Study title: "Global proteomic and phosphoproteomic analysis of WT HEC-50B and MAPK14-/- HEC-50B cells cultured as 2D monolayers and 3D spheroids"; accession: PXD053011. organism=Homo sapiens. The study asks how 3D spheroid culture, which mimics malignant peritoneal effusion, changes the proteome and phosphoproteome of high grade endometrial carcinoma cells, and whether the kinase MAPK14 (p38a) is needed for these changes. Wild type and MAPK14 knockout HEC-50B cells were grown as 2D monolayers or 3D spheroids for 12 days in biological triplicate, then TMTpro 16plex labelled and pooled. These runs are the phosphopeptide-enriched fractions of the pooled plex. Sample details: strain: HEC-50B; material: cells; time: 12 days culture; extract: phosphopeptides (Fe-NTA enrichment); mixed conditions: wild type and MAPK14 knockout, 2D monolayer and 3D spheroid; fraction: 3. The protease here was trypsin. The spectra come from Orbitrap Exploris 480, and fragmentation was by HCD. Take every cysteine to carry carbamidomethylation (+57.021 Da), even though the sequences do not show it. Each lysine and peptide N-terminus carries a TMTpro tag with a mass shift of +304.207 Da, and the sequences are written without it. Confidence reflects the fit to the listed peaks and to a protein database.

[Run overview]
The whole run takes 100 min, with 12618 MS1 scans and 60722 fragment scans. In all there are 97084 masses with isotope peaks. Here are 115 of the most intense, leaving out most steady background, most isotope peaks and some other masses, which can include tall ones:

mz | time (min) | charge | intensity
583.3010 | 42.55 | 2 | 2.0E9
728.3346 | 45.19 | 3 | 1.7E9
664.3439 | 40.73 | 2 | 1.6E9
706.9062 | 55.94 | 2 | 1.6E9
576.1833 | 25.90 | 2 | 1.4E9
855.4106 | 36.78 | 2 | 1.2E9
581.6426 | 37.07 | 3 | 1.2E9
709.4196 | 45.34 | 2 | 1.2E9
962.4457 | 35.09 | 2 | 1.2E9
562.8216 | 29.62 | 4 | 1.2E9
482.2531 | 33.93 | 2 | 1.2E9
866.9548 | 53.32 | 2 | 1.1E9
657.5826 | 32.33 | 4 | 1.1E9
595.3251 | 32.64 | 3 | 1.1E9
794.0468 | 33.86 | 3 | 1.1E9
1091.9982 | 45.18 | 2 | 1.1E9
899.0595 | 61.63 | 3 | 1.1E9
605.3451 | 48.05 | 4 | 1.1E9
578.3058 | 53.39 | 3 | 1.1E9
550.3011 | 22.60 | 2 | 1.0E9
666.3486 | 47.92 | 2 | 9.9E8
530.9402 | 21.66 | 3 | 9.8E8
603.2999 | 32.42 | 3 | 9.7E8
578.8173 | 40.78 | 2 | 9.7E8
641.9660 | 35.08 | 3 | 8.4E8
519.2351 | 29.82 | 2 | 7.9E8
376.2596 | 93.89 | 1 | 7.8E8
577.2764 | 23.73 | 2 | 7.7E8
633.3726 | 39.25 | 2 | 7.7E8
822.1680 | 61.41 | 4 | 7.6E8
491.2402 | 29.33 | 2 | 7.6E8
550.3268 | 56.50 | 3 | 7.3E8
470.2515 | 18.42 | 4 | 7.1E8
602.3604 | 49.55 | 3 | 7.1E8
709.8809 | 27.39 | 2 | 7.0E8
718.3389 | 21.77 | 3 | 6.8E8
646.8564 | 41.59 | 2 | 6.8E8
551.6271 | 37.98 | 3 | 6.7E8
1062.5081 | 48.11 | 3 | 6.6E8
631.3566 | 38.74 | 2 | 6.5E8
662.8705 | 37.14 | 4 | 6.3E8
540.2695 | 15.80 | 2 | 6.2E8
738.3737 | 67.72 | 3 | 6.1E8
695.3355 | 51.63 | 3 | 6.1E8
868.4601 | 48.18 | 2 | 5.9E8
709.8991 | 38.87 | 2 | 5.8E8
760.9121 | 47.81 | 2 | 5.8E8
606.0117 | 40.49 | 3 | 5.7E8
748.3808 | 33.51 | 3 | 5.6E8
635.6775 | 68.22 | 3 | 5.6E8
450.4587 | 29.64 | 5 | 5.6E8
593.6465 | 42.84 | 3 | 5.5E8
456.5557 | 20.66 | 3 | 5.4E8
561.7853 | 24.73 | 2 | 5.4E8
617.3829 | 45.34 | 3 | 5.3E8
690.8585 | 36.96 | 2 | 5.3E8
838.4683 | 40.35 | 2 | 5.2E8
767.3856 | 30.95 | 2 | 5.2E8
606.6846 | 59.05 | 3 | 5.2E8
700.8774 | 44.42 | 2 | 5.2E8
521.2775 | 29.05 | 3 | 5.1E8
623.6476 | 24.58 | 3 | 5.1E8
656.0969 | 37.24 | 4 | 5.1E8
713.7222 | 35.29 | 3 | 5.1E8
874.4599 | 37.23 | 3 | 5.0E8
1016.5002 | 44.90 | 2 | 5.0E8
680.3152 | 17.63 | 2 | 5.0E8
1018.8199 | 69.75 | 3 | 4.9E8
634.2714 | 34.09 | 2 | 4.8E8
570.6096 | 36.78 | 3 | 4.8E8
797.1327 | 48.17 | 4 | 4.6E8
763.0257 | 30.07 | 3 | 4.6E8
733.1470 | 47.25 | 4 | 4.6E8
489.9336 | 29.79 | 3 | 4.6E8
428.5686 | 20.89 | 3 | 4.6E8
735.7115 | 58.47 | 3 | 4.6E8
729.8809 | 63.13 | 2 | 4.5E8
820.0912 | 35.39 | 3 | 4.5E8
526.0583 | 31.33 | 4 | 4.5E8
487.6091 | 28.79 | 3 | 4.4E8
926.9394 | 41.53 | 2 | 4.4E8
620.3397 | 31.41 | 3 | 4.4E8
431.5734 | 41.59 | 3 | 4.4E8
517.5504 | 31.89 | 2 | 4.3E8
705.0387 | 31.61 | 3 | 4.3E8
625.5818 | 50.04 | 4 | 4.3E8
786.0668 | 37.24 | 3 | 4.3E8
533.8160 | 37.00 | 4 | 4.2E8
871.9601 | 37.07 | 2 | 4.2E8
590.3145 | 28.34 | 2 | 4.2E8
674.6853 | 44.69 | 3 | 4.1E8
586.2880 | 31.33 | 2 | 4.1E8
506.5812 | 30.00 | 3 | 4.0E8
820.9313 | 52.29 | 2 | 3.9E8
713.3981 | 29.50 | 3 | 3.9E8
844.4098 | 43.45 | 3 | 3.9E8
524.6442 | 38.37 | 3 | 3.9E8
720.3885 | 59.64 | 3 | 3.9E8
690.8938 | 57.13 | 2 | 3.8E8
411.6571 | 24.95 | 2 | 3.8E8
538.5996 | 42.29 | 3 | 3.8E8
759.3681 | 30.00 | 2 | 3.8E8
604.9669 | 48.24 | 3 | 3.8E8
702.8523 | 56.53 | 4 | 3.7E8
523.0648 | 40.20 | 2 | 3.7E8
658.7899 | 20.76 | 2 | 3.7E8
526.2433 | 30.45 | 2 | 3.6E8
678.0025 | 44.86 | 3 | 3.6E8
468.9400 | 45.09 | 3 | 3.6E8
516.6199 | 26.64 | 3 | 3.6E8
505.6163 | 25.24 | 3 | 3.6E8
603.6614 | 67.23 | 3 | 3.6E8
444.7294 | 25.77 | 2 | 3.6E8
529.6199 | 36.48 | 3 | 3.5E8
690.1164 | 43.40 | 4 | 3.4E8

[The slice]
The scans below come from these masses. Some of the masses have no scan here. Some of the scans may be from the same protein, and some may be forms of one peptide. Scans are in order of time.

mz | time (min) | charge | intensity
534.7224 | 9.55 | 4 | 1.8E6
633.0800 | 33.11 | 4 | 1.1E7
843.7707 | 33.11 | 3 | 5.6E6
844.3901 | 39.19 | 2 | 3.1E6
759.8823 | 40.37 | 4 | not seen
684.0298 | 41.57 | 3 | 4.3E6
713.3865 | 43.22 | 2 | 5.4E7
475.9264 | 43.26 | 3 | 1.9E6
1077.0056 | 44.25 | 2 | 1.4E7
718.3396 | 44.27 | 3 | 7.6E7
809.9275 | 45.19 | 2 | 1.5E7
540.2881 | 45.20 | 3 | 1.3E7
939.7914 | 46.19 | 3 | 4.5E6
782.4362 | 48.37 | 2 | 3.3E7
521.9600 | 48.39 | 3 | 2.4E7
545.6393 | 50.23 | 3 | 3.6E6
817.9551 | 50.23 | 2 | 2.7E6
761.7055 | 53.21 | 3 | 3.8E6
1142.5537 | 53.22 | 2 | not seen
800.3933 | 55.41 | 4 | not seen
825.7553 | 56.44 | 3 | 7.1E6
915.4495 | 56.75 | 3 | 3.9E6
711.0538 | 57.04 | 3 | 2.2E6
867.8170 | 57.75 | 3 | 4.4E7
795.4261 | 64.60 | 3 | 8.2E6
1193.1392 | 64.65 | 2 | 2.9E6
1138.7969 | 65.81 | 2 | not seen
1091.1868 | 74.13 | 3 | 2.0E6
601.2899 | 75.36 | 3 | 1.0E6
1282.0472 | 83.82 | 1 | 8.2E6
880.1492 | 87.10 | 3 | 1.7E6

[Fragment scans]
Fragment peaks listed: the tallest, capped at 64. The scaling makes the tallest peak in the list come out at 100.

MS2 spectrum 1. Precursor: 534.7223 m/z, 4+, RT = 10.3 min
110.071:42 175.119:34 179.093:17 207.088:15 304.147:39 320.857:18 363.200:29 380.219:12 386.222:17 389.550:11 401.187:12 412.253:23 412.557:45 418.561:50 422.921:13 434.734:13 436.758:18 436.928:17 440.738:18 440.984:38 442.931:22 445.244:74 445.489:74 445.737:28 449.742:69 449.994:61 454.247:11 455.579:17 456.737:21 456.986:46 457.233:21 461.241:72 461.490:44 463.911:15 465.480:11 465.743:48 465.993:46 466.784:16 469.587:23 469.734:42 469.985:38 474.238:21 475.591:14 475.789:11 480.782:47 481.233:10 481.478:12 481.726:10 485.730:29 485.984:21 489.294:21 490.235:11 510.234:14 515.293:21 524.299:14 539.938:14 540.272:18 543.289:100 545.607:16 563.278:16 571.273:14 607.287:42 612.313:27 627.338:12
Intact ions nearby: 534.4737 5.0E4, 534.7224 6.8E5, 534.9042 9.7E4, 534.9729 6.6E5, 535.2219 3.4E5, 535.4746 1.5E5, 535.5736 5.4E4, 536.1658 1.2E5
Assignments: none
Ranking: no peptide assigned

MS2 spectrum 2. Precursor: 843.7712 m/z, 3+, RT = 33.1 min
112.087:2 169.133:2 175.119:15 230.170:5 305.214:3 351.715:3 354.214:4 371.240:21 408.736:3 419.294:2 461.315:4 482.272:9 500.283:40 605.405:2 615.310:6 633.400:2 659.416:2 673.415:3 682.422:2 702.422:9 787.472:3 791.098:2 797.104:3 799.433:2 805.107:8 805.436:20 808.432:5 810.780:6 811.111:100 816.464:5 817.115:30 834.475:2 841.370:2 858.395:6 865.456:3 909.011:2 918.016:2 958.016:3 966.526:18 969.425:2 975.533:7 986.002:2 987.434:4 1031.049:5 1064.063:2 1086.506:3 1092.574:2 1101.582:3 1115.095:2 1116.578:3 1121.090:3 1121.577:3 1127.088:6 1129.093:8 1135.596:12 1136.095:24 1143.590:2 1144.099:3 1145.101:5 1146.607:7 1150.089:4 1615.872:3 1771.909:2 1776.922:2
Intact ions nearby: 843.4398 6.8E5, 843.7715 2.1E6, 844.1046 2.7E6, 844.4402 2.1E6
Assignments:
175.119	y1
371.240	y3
500.283	y4
615.310	y5
858.395	y7
987.434	y8
1086.506	y9
1615.872	y11
808.432	y11^2
865.456	y12^2
461.315	b1
633.400	b3
354.214	y3-NH3
482.272	y4-H2O
841.370	y7-NH3
969.425	y8-H2O
799.433	y11-H2O^2
986.002	y15-H3PO4^2
702.422	b4-H3PO4
351.715	b4-H3PO4^2
816.464	b5-H3PO4
408.736	b5-H3PO4^2
673.415	b7-H3PO4^2
787.472	b9-H3PO4^2
909.011	b11-H3PO4^2
966.526	b12-H3PO4^2
1031.049	b13-H3PO4^2
605.405	a3
811.111	p-H3PO4^3
112.087	immonium R-NH3
305.214	whole tag
Ranking:
  RTAS(+79.97)NPKVENEDEPVR (prob. 95%)
Source protein: a variant or close relative of Phosphatidylinositol 4-kinase beta (PI4KB, Q9UBF8)

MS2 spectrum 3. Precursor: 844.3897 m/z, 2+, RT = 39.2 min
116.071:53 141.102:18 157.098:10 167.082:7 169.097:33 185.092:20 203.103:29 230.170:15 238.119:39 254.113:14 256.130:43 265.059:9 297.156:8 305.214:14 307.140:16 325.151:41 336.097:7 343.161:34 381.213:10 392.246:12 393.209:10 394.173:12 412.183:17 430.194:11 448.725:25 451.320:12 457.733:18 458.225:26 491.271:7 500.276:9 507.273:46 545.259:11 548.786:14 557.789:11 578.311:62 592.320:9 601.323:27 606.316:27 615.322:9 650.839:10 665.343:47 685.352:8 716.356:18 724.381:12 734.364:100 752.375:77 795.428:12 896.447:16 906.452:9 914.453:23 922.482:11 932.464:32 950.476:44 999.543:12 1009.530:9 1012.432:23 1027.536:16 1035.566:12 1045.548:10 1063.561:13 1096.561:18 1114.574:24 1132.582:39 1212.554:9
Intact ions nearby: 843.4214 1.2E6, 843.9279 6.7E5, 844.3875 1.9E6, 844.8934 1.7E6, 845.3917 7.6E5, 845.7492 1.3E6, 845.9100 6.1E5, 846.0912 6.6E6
Assignments:
116.071	y1
203.103	y2
458.225	y5
392.246	b1
507.273	b2
578.311	b3
665.343	b4
752.375	b5
950.476	b7
1063.561	b8
185.092	y2-H2O
343.161	y4-H2O
734.364	b5-H2O
932.464	b7-H2O
1045.548	b8-H2O
1132.582	b9-H3PO4
1212.554	b9-H2O
724.381	a5
922.482	a7
1035.566	a8
141.102	internal PA-CO
169.097	internal PA
238.119	internal PAS-H2O
256.130	internal PAS
265.059	internal S(+79.97)P
336.097	internal S(+79.97)PA
305.214	whole tag
Ranking:
  SDASSPTIS(+79.97)PASSP (prob. 99%)
Source protein: Krueppel-like factor 13 (KLF13, Q9Y2Y9)

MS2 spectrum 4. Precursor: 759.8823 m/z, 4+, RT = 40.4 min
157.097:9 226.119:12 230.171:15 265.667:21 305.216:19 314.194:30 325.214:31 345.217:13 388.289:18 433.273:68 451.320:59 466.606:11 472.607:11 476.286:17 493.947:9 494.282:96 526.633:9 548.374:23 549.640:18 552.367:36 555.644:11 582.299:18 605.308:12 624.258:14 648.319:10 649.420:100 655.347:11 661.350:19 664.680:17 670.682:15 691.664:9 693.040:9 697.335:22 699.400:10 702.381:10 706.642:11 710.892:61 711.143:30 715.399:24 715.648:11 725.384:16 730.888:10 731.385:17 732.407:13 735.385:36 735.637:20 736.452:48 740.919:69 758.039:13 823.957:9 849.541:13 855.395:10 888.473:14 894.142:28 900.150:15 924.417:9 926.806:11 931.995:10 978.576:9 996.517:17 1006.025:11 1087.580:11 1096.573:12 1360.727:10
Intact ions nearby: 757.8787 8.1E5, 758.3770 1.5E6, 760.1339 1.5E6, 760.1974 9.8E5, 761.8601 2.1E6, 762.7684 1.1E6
Assignments:
451.320	y1
552.367	y2
649.420	y3
325.214	y3^2
736.452	y4
849.541	y5
978.576	y6
345.217	b3^2
699.400	b10^2
466.606	b10^3
1360.727	y10-H3PO4
740.919	b11-H3PO4^2
735.385	p-H3PO4^4
305.216	whole tag
735.637	p-H3PO4^4 isotope
Ranking:
  RVEHGSGLTRT(+79.97)PS(+79.97)SEEISPTK (prob. 45%)
  RVEHGSGLTRT(+79.97)PSS(+79.97)EEISPTK (prob. 45%)
Same sequence; the site is what is uncertain.
Source protein: RalA-binding protein 1 (RALBP1, Q15311)

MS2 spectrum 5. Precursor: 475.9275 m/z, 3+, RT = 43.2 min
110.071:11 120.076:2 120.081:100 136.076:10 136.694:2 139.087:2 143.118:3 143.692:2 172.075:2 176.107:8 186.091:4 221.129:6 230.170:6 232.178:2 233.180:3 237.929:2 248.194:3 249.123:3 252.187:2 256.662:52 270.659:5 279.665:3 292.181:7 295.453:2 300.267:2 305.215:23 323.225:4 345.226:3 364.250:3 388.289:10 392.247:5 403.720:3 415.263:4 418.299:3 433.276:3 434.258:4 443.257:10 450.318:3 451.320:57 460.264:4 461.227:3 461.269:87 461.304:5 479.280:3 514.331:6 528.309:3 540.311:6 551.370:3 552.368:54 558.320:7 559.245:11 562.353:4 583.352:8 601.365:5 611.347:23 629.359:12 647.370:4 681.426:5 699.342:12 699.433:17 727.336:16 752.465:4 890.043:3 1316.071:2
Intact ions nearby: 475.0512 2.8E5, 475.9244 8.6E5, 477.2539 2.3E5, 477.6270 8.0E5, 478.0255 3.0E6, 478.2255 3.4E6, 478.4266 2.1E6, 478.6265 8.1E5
Assignments:
451.320	y1
552.368	y2
699.433	y3
392.247	b1
559.245	b2
727.336	b4
681.426	y3-H2O
752.465	y4-H2O
461.269	b2-H3PO4
558.320	b3-H3PO4
629.359	b4-H3PO4
364.250	a1
699.342	a4
221.129	internal FT-CO
249.123	internal FT
120.081	immonium F
305.215	whole tag
Ranking:
  SS(+79.97)PAFTK (prob. 99%)
Source protein: Ubiquitin thioesterase OTU1 (YOD1, Q5VVQ6)

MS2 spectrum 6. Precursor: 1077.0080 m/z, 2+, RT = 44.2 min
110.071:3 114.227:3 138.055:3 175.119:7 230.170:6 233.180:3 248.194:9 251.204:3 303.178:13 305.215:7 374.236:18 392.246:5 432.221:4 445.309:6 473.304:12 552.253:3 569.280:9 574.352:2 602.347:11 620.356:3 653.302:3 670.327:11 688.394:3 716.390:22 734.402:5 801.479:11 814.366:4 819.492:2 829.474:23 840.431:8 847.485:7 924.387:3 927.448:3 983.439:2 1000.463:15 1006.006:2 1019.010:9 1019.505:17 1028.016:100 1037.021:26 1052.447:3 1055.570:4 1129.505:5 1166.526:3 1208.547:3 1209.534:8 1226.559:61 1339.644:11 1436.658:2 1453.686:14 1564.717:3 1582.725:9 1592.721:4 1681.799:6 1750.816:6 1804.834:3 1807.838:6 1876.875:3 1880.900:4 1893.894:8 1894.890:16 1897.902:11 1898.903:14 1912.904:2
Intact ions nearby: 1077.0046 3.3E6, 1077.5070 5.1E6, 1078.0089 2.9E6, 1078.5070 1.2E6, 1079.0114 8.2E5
Assignments:
175.119	y1
303.178	y2
432.221	y3
569.280	y4
670.327	y5
840.431	y7
1000.463	y8
1129.505	y9
1226.559	y10
1339.644	y11
1453.686	y12
1582.725	y13
1681.799	y14
814.366	b4
927.448	b5
552.253	y4-NH3
653.302	y5-NH3
983.439	y8-NH3
1208.547	y10-H2O
1209.534	y10-NH3
1436.658	y12-NH3
1564.717	y13-H2O
473.304	b2-H3PO4
602.347	b3-H3PO4
716.390	b4-H3PO4
829.474	b5-H3PO4
1055.570	b7-H3PO4
1880.900	b14-H3PO4
1028.016	p-H3PO4^2
110.071	immonium H
305.215	whole tag
Ranking:
  S(+79.97)VENLPECGITHEQR (prob. 99%)
Source protein: Phosphatidylinositol 4-kinase beta (PI4KB, Q9UBF8)

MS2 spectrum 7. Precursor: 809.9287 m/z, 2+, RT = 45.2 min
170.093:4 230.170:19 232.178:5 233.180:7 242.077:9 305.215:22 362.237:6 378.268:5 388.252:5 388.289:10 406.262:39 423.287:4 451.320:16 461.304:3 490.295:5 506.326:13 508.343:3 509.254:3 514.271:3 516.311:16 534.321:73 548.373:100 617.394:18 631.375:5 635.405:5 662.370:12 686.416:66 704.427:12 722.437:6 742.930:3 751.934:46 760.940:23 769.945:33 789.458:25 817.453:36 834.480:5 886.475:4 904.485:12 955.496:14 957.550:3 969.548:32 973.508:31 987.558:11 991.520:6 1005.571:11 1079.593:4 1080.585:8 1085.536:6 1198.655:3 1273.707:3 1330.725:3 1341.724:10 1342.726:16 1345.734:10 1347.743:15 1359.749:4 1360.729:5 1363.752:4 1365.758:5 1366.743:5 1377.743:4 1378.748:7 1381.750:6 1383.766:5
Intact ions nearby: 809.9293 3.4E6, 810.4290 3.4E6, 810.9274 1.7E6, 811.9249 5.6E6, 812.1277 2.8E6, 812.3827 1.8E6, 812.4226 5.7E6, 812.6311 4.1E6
Assignments:
451.320	y1
548.373	y2
1085.536	y6
406.262	b1
534.321	b2
631.375	b3
817.453	b4
904.485	b5
617.394	y3-H3PO4
704.427	y4-H3PO4
987.558	y6-H3PO4
516.311	b2-H2O
886.475	b5-H2O
973.508	b6-H3PO4
378.268	a1
506.326	a2
789.458	a4
760.940	p-H3PO4^2
305.215	whole tag
Ranking:
  TQPWSS(+79.97)PK (prob. 95%)
Source protein: Neurofibromin (NF1, P21359)

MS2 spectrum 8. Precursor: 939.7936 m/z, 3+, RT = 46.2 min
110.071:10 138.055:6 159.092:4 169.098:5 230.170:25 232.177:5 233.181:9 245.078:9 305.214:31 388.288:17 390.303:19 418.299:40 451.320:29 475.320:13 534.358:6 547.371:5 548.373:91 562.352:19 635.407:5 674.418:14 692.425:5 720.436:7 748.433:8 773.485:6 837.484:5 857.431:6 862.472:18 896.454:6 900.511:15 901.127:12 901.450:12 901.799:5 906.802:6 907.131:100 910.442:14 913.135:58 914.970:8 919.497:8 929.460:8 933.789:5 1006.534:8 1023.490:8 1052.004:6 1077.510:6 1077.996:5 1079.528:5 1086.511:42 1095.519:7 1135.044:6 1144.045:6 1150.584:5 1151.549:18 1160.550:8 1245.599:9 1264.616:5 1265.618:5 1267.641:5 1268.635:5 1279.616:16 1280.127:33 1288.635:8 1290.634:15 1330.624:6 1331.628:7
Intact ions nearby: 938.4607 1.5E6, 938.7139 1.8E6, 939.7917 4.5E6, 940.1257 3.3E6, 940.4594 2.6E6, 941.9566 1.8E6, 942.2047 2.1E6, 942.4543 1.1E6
Assignments:
451.320	y1
548.373	y2
1268.635	y9
418.299	b1
475.320	b2
562.352	b3
748.433	b4
862.472	b5
919.497	b6
1006.534	b7
1150.584	b9
1264.616	b11
910.442	b19^2
1023.490	b21^2
1052.004	b22^2
674.418	y4-H3PO4
900.511	y6-H3PO4
857.431	y18-H3PO4^2
929.460	y20-H3PO4^2
1079.528	y22-H3PO4^2
1151.549	y24-H3PO4^2
1086.511	b23-H3PO4^2
1135.044	b24-H3PO4^2
390.303	a1
534.358	a3
720.436	a4
907.131	p-H3PO4^3
933.789	p-H2O^3
159.092	immonium W
305.214	whole tag
1265.618	b11 isotope
Ranking:
  LGSWNGSGSGGGGGGGGGRPEGS(+79.97)PK (prob. 99%)
Source protein: Mitogen-activated protein kinase kinase kinase 11 (MAP3K11, Q16584)

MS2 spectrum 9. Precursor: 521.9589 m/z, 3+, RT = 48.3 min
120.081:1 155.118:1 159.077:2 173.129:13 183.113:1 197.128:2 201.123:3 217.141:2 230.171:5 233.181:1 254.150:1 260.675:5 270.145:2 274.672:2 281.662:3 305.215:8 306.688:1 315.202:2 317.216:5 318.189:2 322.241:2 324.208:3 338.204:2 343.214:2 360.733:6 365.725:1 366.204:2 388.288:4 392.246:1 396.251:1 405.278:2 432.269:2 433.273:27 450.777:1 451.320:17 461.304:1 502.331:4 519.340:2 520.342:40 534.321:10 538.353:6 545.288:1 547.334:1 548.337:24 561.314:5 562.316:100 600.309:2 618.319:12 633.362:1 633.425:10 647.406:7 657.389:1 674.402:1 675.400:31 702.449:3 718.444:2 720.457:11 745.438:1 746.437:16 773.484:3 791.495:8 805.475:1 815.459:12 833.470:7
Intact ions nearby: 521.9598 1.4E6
Assignments:
451.320	y1
618.319	y2
366.204	y3^2
433.273	b1
562.316	b2
675.400	b3
746.437	b4
833.470	b5
520.342	y2-H3PO4
600.309	y2-H2O
260.675	y2-H3PO4^2
633.425	y3-H3PO4
317.216	y3-H3PO4^2
720.457	y4-H3PO4
360.733	y4-H3PO4^2
791.495	y5-H3PO4
396.251	y5-H3PO4^2
545.288	b2-NH3
657.389	b3-H2O
815.459	b5-H2O
405.278	a1
534.321	a2
647.406	a3
718.444	a4
805.475	a5
159.077	internal AS
173.129	internal SL-CO
183.113	internal SL-H2O
201.123	internal SL
305.215	whole tag
Ranking:
  QEIASLS(+79.97)K (prob. 99%)
Source protein: RalA-binding protein 1 (RALBP1, Q15311)

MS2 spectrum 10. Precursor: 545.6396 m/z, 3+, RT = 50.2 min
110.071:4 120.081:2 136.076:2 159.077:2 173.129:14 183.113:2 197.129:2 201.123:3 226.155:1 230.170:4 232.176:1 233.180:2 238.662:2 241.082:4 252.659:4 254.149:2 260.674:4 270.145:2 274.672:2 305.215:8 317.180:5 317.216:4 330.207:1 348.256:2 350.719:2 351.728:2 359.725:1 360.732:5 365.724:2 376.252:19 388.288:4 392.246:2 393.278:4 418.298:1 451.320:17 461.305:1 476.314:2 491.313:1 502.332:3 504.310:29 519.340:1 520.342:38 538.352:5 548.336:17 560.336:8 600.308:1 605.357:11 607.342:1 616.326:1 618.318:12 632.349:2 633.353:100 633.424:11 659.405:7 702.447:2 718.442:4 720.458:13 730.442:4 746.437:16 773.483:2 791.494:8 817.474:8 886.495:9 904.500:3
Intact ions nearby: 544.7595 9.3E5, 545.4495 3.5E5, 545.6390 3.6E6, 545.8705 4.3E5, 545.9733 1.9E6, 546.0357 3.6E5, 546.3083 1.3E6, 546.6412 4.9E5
Relative to scan 9, this peptide measures about 71.04 Da heavier. Shared peaks include that scan's y1 and y2. Moved by the same mass: scan 9's b1 to 504.310 (b2 here), b2 to 633.353 (b3 here), b3 to 746.437 (b4 here), b4 to 817.474 (b5 here), b5 to 904.500 (b6 here).
Assignments:
451.320	y1
618.318	y2
376.252	b1
504.310	b2
633.353	b3
746.437	b4
817.474	b5
904.500	b6
520.342	y2-H3PO4
600.308	y2-H2O
260.674	y2-H3PO4^2
633.424	y3-H3PO4
317.216	y3-H3PO4^2
720.458	y4-H3PO4
360.732	y4-H3PO4^2
791.494	y5-H3PO4
616.326	b3-NH3
886.495	b6-H2O
348.256	a1
476.314	a2
605.357	a3
718.442	a4
159.077	internal AS
173.129	internal SL-CO
183.113	internal SL-H2O
201.123	internal SL
305.215	whole tag
Ranking:
  AQEIASLS(+79.97)K (prob. 99%)
Source protein: RalA-binding protein 1 (RALBP1, Q15311)

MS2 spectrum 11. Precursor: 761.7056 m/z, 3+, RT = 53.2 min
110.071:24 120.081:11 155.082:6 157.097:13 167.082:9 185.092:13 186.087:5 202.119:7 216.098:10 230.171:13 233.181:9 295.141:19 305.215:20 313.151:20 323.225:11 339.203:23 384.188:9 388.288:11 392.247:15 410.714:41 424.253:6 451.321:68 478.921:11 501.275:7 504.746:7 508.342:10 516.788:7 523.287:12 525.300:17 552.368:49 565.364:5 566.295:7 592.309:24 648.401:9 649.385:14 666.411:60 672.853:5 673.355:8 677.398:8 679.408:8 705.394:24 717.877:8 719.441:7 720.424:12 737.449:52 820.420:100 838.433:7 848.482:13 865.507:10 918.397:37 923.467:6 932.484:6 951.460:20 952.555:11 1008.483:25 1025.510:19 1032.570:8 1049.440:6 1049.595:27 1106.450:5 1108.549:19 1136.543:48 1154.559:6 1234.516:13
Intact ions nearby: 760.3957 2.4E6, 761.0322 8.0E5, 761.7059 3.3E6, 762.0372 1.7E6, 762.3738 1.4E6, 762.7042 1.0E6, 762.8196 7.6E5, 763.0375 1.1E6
Assignments:
451.321	y1
552.368	y2
666.411	y3
737.449	y4
865.507	y5
1049.595	y7
525.300	y7^2
392.247	b1
523.287	b2
918.397	b5
1049.440	b6
1106.450	b7
1234.516	b8
648.401	y3-H2O
649.385	y3-NH3
719.441	y4-H2O
720.424	y4-NH3
848.482	y5-NH3
424.253	y5-H2O^2
1032.570	y7-NH3
516.788	y7-NH3^2
592.309	b3-H3PO4
705.394	b4-H3PO4
820.420	b5-H3PO4
951.460	b6-H3PO4
1008.483	b7-H3PO4
1136.543	b8-H3PO4
157.097	internal PS-CO
167.082	internal PS-H2O
185.092	internal PS
186.087	internal GQ
216.098	internal SQ
295.141	internal QPS-H2O
313.151	internal QPS
384.188	internal PSQA
305.215	whole tag
Ranking:
  SMS(+79.97)LDMGQPSQANTK (prob. 99%)
Source protein: Neurofibromin (NF1, P21359)

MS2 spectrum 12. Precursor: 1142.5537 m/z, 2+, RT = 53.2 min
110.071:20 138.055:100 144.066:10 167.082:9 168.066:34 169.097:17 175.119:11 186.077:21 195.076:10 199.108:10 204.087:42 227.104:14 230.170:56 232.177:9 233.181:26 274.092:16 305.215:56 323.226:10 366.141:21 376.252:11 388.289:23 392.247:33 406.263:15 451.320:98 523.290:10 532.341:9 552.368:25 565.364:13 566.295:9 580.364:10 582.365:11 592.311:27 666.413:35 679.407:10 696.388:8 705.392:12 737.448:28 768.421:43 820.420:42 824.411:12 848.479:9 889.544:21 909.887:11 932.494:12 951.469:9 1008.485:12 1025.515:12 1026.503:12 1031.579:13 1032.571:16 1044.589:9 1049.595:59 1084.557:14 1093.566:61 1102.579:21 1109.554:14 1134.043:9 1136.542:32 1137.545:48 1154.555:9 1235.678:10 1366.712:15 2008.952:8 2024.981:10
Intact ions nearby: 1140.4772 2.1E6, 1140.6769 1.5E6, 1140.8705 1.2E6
Assignments:
451.320	y1
552.368	y2
666.413	y3
737.448	y4
1049.595	y7
392.247	b1
523.290	b2
848.479	y5-NH3
1031.579	y7-H2O
1032.571	y7-NH3
592.311	b3-H3PO4
705.392	b4-H3PO4
820.420	b5-H3PO4
951.469	b6-H3PO4
1008.485	b7-H3PO4
1136.542	b8-H3PO4
305.215	whole tag
1137.545	b8-H3PO4 isotope
Ranking:
  SMS(+79.97)LDMGQPSQANTK picked at isotope +1 (prob. 95%)
Source protein: Neurofibromin (NF1, P21359)

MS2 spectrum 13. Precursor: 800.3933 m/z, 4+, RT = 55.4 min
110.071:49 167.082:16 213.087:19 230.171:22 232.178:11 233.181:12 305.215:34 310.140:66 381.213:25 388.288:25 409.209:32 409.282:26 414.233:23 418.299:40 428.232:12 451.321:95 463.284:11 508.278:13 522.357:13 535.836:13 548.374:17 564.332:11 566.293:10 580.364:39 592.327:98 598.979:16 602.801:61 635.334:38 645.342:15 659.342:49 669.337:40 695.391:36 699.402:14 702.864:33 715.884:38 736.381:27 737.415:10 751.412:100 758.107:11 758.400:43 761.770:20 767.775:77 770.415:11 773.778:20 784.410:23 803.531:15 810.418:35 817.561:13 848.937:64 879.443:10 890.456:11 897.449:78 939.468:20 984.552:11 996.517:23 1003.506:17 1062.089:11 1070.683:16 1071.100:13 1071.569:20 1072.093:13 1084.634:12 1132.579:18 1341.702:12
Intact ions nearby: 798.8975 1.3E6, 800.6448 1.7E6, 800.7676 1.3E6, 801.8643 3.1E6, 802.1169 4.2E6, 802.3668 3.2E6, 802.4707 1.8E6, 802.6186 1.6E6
Assignments:
451.321	y1
580.364	y2
695.391	y3
810.418	y4
897.449	y5
996.517	y6
702.864	y10^2
463.284	b2
592.327	b3
879.443	y5-H2O
758.400	b5-H3PO4
602.801	b9-H3PO4^2
659.342	b10-H3PO4^2
715.884	b11-H3PO4^2
784.410	b12-H3PO4^2
848.937	b13-H3PO4^2
1003.506	b16-H3PO4^2
564.332	a3
213.087	internal PD
310.140	internal PPD
409.209	internal PPDV
508.278	internal PPDVV
110.071	immonium H
305.215	whole tag
Ranking:
  TGEPS(+79.97)PPHDILHEPPDVVSDDEK (prob. 99%)
Source protein: RalA-binding protein 1 (RALBP1, Q15311)

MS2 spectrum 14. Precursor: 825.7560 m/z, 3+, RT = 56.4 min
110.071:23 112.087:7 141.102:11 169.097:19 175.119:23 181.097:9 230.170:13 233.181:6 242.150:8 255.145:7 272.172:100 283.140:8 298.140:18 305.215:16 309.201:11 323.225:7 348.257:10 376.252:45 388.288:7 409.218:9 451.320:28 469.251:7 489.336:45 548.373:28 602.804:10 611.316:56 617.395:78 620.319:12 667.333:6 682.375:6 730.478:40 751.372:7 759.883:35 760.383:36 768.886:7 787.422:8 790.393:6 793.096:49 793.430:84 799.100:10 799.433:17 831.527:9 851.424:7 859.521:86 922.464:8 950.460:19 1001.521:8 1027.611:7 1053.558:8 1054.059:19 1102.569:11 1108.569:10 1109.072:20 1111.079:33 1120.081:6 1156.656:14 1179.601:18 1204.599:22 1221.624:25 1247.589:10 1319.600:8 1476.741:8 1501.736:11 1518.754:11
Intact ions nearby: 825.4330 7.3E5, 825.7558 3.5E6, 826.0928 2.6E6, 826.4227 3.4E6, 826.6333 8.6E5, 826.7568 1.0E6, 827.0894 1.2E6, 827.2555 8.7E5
Assignments:
175.119	y1
272.172	y2
1319.600	y11
376.252	b1
489.336	b2
617.395	b3
730.478	b4
859.521	b5
1027.611	b7
1156.656	b8
255.145	y2-NH3
469.251	y4-H3PO4
682.375	y6-H3PO4
1221.624	y11-H3PO4
611.316	y11-H3PO4^2
1518.754	y14-H3PO4
759.883	y14-H3PO4^2
1001.521	y18-H3PO4^2
1053.558	b17-H3PO4^2
348.257	a1
831.527	a5
793.096	p-H3PO4^3
141.102	internal PA-CO
169.097	internal PA
242.150	internal IQ
283.140	internal PGQ
298.140	internal EPA
112.087	immonium R-NH3
305.215	whole tag
760.383	y14-H3PO4^2 isotope
793.430	p-H3PO4^3 isotope
1054.059	b17-H3PO4^2 isotope
Ranking:
  AIQLEPAEPGQAWGRQS(+79.97)PR (prob. 99%)
Source protein: Mitogen-activated protein kinase kinase kinase 11 (MAP3K11, Q16584)

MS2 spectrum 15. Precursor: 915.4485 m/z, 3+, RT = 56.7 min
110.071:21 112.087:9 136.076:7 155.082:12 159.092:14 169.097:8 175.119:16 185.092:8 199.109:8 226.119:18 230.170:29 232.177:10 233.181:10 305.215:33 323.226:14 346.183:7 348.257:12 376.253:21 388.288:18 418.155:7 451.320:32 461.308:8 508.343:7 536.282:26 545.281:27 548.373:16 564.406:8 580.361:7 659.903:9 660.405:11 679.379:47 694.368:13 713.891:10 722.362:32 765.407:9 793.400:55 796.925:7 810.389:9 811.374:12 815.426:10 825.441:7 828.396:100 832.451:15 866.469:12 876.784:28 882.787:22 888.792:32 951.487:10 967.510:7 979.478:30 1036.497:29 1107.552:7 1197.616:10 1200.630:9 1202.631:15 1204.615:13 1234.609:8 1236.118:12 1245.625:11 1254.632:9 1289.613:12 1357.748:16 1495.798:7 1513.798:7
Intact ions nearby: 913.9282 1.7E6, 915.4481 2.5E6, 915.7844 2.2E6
Assignments:
175.119	y1
346.183	y3
545.281	y5
828.396	y8
1357.748	y10
679.379	y10^2
376.253	b1
536.282	b2
722.362	b3
793.400	b4
979.478	b5
1036.497	b6
810.389	y8-H2O
811.374	y8-NH3
713.891	y11-H3PO4^2
1513.798	y12-H3PO4
1289.613	b9-H3PO4
348.257	a1
694.368	a3
765.407	a4
951.487	a5
882.787	p-H3PO4^3
155.082	internal GP
185.092	internal PS
418.155	internal CWA
112.087	immonium R-NH3
159.092	immonium W
305.215	whole tag
Ranking:
  ACWAWGPSS(+79.97)PKPGEAQNGR (prob. 98%)
Source protein: Mitogen-activated protein kinase kinase kinase 11 (MAP3K11, Q16584)

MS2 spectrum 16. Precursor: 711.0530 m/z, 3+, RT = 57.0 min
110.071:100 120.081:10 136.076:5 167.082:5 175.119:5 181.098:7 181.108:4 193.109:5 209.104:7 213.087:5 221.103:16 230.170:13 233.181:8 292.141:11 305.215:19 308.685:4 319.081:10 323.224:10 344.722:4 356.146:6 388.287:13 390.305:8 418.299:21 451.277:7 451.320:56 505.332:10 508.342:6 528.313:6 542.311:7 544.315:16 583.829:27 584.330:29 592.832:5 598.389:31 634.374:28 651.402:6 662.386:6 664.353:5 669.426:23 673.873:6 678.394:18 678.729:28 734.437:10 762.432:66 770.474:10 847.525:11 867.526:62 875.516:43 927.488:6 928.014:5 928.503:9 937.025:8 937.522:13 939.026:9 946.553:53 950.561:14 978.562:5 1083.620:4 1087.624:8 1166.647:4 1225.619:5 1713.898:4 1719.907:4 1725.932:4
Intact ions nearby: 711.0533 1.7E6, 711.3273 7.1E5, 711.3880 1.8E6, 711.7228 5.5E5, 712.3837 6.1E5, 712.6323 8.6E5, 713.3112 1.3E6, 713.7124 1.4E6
Assignments:
451.320	y1
598.389	y2
669.426	y3
770.474	y4
867.526	y5
418.299	b1
505.332	b2
634.374	b3
762.432	b4
875.516	b5
946.553	b6
1083.620	b7
542.311	b7^2
950.561	y6-H3PO4
1087.624	y7-H3PO4
544.315	y7-H3PO4^2
1166.647	b8-H3PO4
583.829	b8-H3PO4^2
390.305	a1
734.437	a4
847.525	a5
678.394	p-H3PO4^3
181.108	internal AH-CO
209.104	internal AH
319.081	internal HT(+79.97)
110.071	immonium H
120.081	immonium F
305.215	whole tag
584.330	b8-H3PO4^2 isotope
678.729	p-H3PO4^3 isotope
Ranking:
  LSEQLAHT(+79.97)PTAFK (prob. 99%)
Source protein: Phosphatidylinositol 4-kinase beta (PI4KB, Q9UBF8)

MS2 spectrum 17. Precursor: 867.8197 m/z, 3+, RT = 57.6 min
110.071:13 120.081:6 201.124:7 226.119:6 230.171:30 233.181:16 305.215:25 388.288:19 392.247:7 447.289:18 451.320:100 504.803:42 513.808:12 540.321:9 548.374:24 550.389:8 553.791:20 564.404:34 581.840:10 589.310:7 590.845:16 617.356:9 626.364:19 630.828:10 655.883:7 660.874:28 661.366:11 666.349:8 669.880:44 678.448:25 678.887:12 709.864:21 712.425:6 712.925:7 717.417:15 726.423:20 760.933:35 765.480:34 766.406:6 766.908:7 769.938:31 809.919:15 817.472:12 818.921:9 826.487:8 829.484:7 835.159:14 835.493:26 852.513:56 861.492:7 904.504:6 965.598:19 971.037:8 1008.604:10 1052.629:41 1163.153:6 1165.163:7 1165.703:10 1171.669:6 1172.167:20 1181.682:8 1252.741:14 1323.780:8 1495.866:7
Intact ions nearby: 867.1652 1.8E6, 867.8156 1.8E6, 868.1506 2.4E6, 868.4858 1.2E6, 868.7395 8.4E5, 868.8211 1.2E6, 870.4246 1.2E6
Assignments:
451.320	y1
564.404	y2
678.448	y3
765.480	y4
852.513	y5
965.598	y6
1052.629	y7
1165.703	y8
1252.741	y9
1323.780	y10
712.925	y11^2
1495.866	y12
392.247	b1
553.791	b4^2
589.310	b5^2
818.921	b10^2
835.493	y5-NH3
447.289	b3-H3PO4^2
1008.604	b4-H3PO4
504.803	b4-H3PO4^2
540.321	b5-H3PO4^2
590.845	b6-H3PO4^2
630.828	b6-H2O^2
626.364	b7-H3PO4^2
666.349	b7-H2O^2
669.880	b8-H3PO4^2
709.864	b8-H2O^2
726.423	b9-H3PO4^2
766.406	b9-H2O^2
769.938	b10-H3PO4^2
809.919	b10-H2O^2
826.487	b11-H3PO4^2
835.159	p-H3PO4^3
201.124	internal SI
305.215	whole tag
766.908	b9-H2O^2 isotope
Ranking:
  SKS(+79.97)DATASISLSSNLK (prob. 75%)
  S(+79.97)KSDATASISLSSNLK (prob. 20%)
Same sequence; the site is what is uncertain.
Source protein: Phosphatidylinositol 4-kinase beta (PI4KB, Q9UBF8)

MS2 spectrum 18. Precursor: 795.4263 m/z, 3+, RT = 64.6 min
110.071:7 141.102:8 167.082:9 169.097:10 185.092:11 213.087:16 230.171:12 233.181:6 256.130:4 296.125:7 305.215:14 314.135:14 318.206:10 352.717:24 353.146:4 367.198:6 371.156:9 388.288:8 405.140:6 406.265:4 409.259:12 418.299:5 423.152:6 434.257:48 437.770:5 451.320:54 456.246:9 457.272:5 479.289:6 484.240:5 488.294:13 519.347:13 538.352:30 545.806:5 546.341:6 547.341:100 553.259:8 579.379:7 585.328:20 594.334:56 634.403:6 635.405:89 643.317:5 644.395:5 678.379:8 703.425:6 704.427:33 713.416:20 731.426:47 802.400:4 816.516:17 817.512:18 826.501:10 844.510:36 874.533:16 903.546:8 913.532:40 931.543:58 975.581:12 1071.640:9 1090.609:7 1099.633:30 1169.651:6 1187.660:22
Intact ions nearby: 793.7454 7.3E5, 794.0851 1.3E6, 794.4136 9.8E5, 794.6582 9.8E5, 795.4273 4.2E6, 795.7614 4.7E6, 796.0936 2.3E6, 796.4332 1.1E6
Assignments:
451.320	y1
538.352	y2
635.405	y3
318.206	y3^2
802.400	y4
643.317	y9^2
434.257	b1
547.341	b2
644.395	b3
731.426	b4
844.510	b5
931.543	b6
1099.633	b8
704.427	y4-H3PO4
352.717	y4-H3PO4^2
817.512	y5-H3PO4
409.259	y5-H3PO4^2
874.533	y6-H3PO4
437.770	y6-H3PO4^2
975.581	y7-H3PO4
488.294	y7-H3PO4^2
1090.609	y8-H3PO4
545.806	y8-H3PO4^2
1187.660	y9-H3PO4
594.334	y9-H3PO4^2
678.379	y11-H3PO4^2
713.416	b4-H2O
826.501	b5-H2O
913.532	b6-H2O
406.265	a1
519.347	a2
816.516	a5
903.546	a6
1071.640	a8
141.102	internal PA-CO
167.082	internal PS-H2O
169.097	internal PA
185.092	internal PS
213.087	internal PD
256.130	internal SPA
296.125	internal PDT-H2O
314.135	internal PDT
371.156	internal PDTG
484.240	internal PDTGL
305.215	whole tag
Ranking:
  ELPSLSPAPDTGLS(+79.97)PSK (prob. 99%)
Source protein: Phosphatidylinositol 4-kinase beta (PI4KB, Q9UBF8)

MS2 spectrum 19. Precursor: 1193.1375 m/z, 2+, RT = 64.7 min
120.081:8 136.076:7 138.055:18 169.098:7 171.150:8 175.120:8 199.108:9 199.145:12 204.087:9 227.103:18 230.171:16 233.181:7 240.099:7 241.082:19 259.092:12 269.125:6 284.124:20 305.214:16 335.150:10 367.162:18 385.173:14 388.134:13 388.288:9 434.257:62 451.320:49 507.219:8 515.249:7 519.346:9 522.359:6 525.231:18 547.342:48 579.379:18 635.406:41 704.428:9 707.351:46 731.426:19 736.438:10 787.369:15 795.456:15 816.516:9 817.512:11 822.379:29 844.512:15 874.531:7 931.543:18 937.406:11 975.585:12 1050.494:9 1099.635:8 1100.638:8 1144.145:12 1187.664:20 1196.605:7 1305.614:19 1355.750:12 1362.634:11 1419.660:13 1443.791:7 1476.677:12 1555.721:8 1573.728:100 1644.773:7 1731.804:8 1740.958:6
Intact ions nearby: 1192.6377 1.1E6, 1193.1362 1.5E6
Assignments:
451.320	y1
635.406	y3
434.257	b1
547.342	b2
731.426	b4
844.512	b5
931.543	b6
1099.635	b8
704.428	y4-H3PO4
817.512	y5-H3PO4
874.531	y6-H3PO4
975.585	y7-H3PO4
1187.664	y9-H3PO4
1355.750	y11-H3PO4
519.346	a2
816.516	a5
284.124	internal APD
385.173	internal APDT
305.214	whole tag
1100.638	b8 isotope
Ranking:
  ELPSLSPAPDTGLS(+79.97)PSK picked at isotope +1 (prob. 98%)
Source protein: Phosphatidylinositol 4-kinase beta (PI4KB, Q9UBF8)

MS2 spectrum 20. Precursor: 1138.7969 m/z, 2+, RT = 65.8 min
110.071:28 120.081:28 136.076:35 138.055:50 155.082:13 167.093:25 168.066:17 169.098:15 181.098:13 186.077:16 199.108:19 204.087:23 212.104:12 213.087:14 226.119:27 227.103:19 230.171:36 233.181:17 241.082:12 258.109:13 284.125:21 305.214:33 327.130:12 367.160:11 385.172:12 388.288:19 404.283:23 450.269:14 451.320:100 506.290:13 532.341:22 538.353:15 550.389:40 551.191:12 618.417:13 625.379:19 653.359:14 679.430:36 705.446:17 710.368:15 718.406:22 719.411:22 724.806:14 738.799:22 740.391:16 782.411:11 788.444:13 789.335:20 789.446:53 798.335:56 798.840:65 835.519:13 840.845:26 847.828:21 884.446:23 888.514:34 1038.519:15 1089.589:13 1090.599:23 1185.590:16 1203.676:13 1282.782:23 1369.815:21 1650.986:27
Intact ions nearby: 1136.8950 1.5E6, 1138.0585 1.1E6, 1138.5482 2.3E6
Assignments: none
Ranking: no confident match

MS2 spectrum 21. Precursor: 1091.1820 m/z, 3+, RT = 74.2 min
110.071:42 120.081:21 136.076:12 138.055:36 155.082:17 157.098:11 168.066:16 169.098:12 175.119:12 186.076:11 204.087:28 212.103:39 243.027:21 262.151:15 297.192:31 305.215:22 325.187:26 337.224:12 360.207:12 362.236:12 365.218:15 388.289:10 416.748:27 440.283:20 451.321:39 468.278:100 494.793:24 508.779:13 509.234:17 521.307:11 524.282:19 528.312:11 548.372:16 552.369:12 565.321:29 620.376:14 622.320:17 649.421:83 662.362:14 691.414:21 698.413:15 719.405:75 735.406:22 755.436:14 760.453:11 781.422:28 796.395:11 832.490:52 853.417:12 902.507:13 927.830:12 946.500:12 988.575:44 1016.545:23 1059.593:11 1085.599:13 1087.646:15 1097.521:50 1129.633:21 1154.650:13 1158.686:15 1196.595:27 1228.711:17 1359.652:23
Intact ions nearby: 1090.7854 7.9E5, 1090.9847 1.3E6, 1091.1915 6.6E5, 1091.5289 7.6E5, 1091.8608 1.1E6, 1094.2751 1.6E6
Assignments:
175.119	y1
262.151	y2
524.282	y4
781.422	y7
1097.521	y10
1196.595	y11
1359.652	y12
362.236	b1
796.395	b5
853.417	b6
528.312	b3-H3PO4
698.413	b5-H3PO4
755.436	b6-H3PO4
902.507	b7-H3PO4
1016.545	b8-H3PO4
1129.633	b9-H3PO4
1228.711	b10-H3PO4
120.081	immonium F
136.076	immonium Y
305.215	whole tag
Ranking:
  GPS(+79.97)GLGFNIVGGTDQQYVSNDSGIYVSR (prob. 90%)
Source protein: Synaptojanin-2-binding protein (SYNJ2BP, P57105)

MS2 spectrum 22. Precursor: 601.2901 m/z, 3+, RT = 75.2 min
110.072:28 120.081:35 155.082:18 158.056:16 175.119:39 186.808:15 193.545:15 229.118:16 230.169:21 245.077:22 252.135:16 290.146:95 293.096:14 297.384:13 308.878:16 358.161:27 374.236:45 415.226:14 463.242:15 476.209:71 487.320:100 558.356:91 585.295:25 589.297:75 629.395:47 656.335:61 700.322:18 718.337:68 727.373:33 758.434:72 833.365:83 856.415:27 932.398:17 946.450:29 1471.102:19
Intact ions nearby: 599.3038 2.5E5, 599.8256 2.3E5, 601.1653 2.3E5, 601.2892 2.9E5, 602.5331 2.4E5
Assignments:
175.119	y1
290.146	y2
476.209	y4
589.297	y5
718.337	y6
833.365	y7
946.450	y8
585.295	b2
656.335	b3
727.373	b4
856.415	b5
700.322	y6-H2O
487.320	b2-H3PO4
558.356	b3-H3PO4
629.395	b4-H3PO4
758.434	b5-H3PO4
229.118	internal LD
245.077	internal DE
358.161	internal ELD
Ranking:
  S(+79.97)IAAELDELADDR (prob. 99%)
Source protein: Syntaxin-16 (STX16, O14662)

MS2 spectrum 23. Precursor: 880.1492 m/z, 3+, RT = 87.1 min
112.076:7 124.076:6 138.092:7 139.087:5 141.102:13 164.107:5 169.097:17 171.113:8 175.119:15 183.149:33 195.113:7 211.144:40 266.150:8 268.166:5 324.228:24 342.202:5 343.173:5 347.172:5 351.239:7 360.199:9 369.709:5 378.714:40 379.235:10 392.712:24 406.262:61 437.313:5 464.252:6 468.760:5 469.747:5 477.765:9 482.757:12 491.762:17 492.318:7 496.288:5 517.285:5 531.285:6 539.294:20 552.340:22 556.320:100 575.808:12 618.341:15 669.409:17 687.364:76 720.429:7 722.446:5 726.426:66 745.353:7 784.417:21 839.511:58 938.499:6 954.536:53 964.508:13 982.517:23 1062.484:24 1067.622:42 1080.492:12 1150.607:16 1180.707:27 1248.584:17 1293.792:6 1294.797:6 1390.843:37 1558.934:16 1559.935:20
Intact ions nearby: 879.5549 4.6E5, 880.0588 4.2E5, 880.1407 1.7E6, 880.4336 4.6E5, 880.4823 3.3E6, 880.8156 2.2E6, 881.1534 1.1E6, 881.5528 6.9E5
Assignments:
175.119	y1
360.199	y3
556.320	y5
669.409	y6
726.426	y7
839.511	y8
954.536	y9
1067.622	y10
1180.707	y11
1293.792	y12
1390.843	y13
1558.934	y15
406.262	b1
618.341	b3
1080.492	b7
1248.584	b9
343.173	y3-NH3
539.294	y5-NH3
687.364	b4-H3PO4
784.417	b5-H3PO4
982.517	b7-H3PO4
1062.484	b7-H2O
1150.607	b9-H3PO4
141.102	internal PA-CO
169.097	internal PA
171.113	internal LG
183.149	internal PL-CO
195.113	internal PP
211.144	internal PL
266.150	internal PAP
268.166	internal GIP
324.228	internal PLL
342.202	internal LLD
379.235	internal PAPL
437.313	internal PLLL
464.252	internal PPTPA
492.318	internal PAPLL
552.340	internal PLLLD
1294.797	y12 isotope
1559.935	y15 isotope
Ranking:
  TPDS(+79.97)PPTPAPLLLDLGIPVGQR (prob. 99%)
Source protein: Mitogen-activated protein kinase kinase kinase 11 (MAP3K11, Q16584)

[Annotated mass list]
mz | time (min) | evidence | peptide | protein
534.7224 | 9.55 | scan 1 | unknown | -
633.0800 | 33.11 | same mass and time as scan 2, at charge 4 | RTAS(+79.97)NPKVENEDEPVR | a variant or close relative of PI4KB
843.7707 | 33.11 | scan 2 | RTAS(+79.97)NPKVENEDEPVR | a variant or close relative of PI4KB
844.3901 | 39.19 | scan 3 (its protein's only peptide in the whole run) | SDASSPTIS(+79.97)PASSP | KLF13 (rests on one peptide)
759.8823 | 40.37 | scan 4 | RVEHGSGLTRT(+79.97)PS(+79.97)SEEISPTK (site uncertain) | RALBP1
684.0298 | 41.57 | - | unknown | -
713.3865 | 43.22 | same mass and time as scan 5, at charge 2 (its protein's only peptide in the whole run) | SS(+79.97)PAFTK | YOD1 (rests on one peptide)
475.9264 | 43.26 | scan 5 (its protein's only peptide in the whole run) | SS(+79.97)PAFTK | YOD1 (rests on one peptide)
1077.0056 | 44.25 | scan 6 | S(+79.97)VENLPECGITHEQR | PI4KB
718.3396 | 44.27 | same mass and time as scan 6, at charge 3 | S(+79.97)VENLPECGITHEQR | PI4KB
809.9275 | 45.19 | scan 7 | TQPWSS(+79.97)PK | NF1
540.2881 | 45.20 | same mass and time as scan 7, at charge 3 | TQPWSS(+79.97)PK | NF1
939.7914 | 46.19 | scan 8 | LGSWNGSGSGGGGGGGGGRPEGS(+79.97)PK | MAP3K11
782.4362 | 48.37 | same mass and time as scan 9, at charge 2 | QEIASLS(+79.97)K | RALBP1
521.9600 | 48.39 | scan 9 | QEIASLS(+79.97)K | RALBP1
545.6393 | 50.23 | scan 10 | AQEIASLS(+79.97)K | RALBP1
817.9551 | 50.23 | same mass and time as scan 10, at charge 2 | AQEIASLS(+79.97)K | RALBP1
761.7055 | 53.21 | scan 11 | SMS(+79.97)LDMGQPSQANTK | NF1
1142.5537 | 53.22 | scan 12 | SMS(+79.97)LDMGQPSQANTK picked at isotope +1 | NF1
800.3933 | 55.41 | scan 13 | TGEPS(+79.97)PPHDILHEPPDVVSDDEK | RALBP1
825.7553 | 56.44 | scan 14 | AIQLEPAEPGQAWGRQS(+79.97)PR | MAP3K11
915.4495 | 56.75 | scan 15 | ACWAWGPSS(+79.97)PKPGEAQNGR | MAP3K11
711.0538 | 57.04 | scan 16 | LSEQLAHT(+79.97)PTAFK | PI4KB
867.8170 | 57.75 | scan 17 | SKS(+79.97)DATASISLSSNLK (site uncertain) | PI4KB
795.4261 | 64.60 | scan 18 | ELPSLSPAPDTGLS(+79.97)PSK | PI4KB
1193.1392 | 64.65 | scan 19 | ELPSLSPAPDTGLS(+79.97)PSK picked at isotope +1 | PI4KB
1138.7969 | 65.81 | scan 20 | unknown | -
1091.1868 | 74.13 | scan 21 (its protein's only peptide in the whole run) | GPS(+79.97)GLGFNIVGGTDQQYVSNDSGIYVSR | SYNJ2BP (rests on one peptide)
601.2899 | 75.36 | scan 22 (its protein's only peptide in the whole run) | S(+79.97)IAAELDELADDR | STX16 (rests on one peptide)
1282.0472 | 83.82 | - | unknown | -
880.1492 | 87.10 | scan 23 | TPDS(+79.97)PPTPAPLLLDLGIPVGQR | MAP3K11

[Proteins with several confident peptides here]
- Scans 2, 6, 16, 17, 18 and 19: 5 peptides of Phosphatidylinositol 4-kinase beta (PI4KB, Q9UBF8) or of its close relatives.
- Scans 4, 9, 10 and 13: 4 peptides of RalA-binding protein 1 (RALBP1, Q15311). These scans cover residues 17-37, 44-66 and 456-464 of its 655 residues.
- Scans 7, 11 and 12: 2 peptides of Neurofibromin (NF1, P21359). These scans cover residues 2491-2498 and 2521-2535 of its 2839 residues.
- Scans 8, 14, 15 and 23: 4 peptides of Mitogen-activated protein kinase kinase kinase 11 (MAP3K11, Q16584). These scans cover residues 13-37, 532-550, 562-580 and 702-723 of its 847 residues.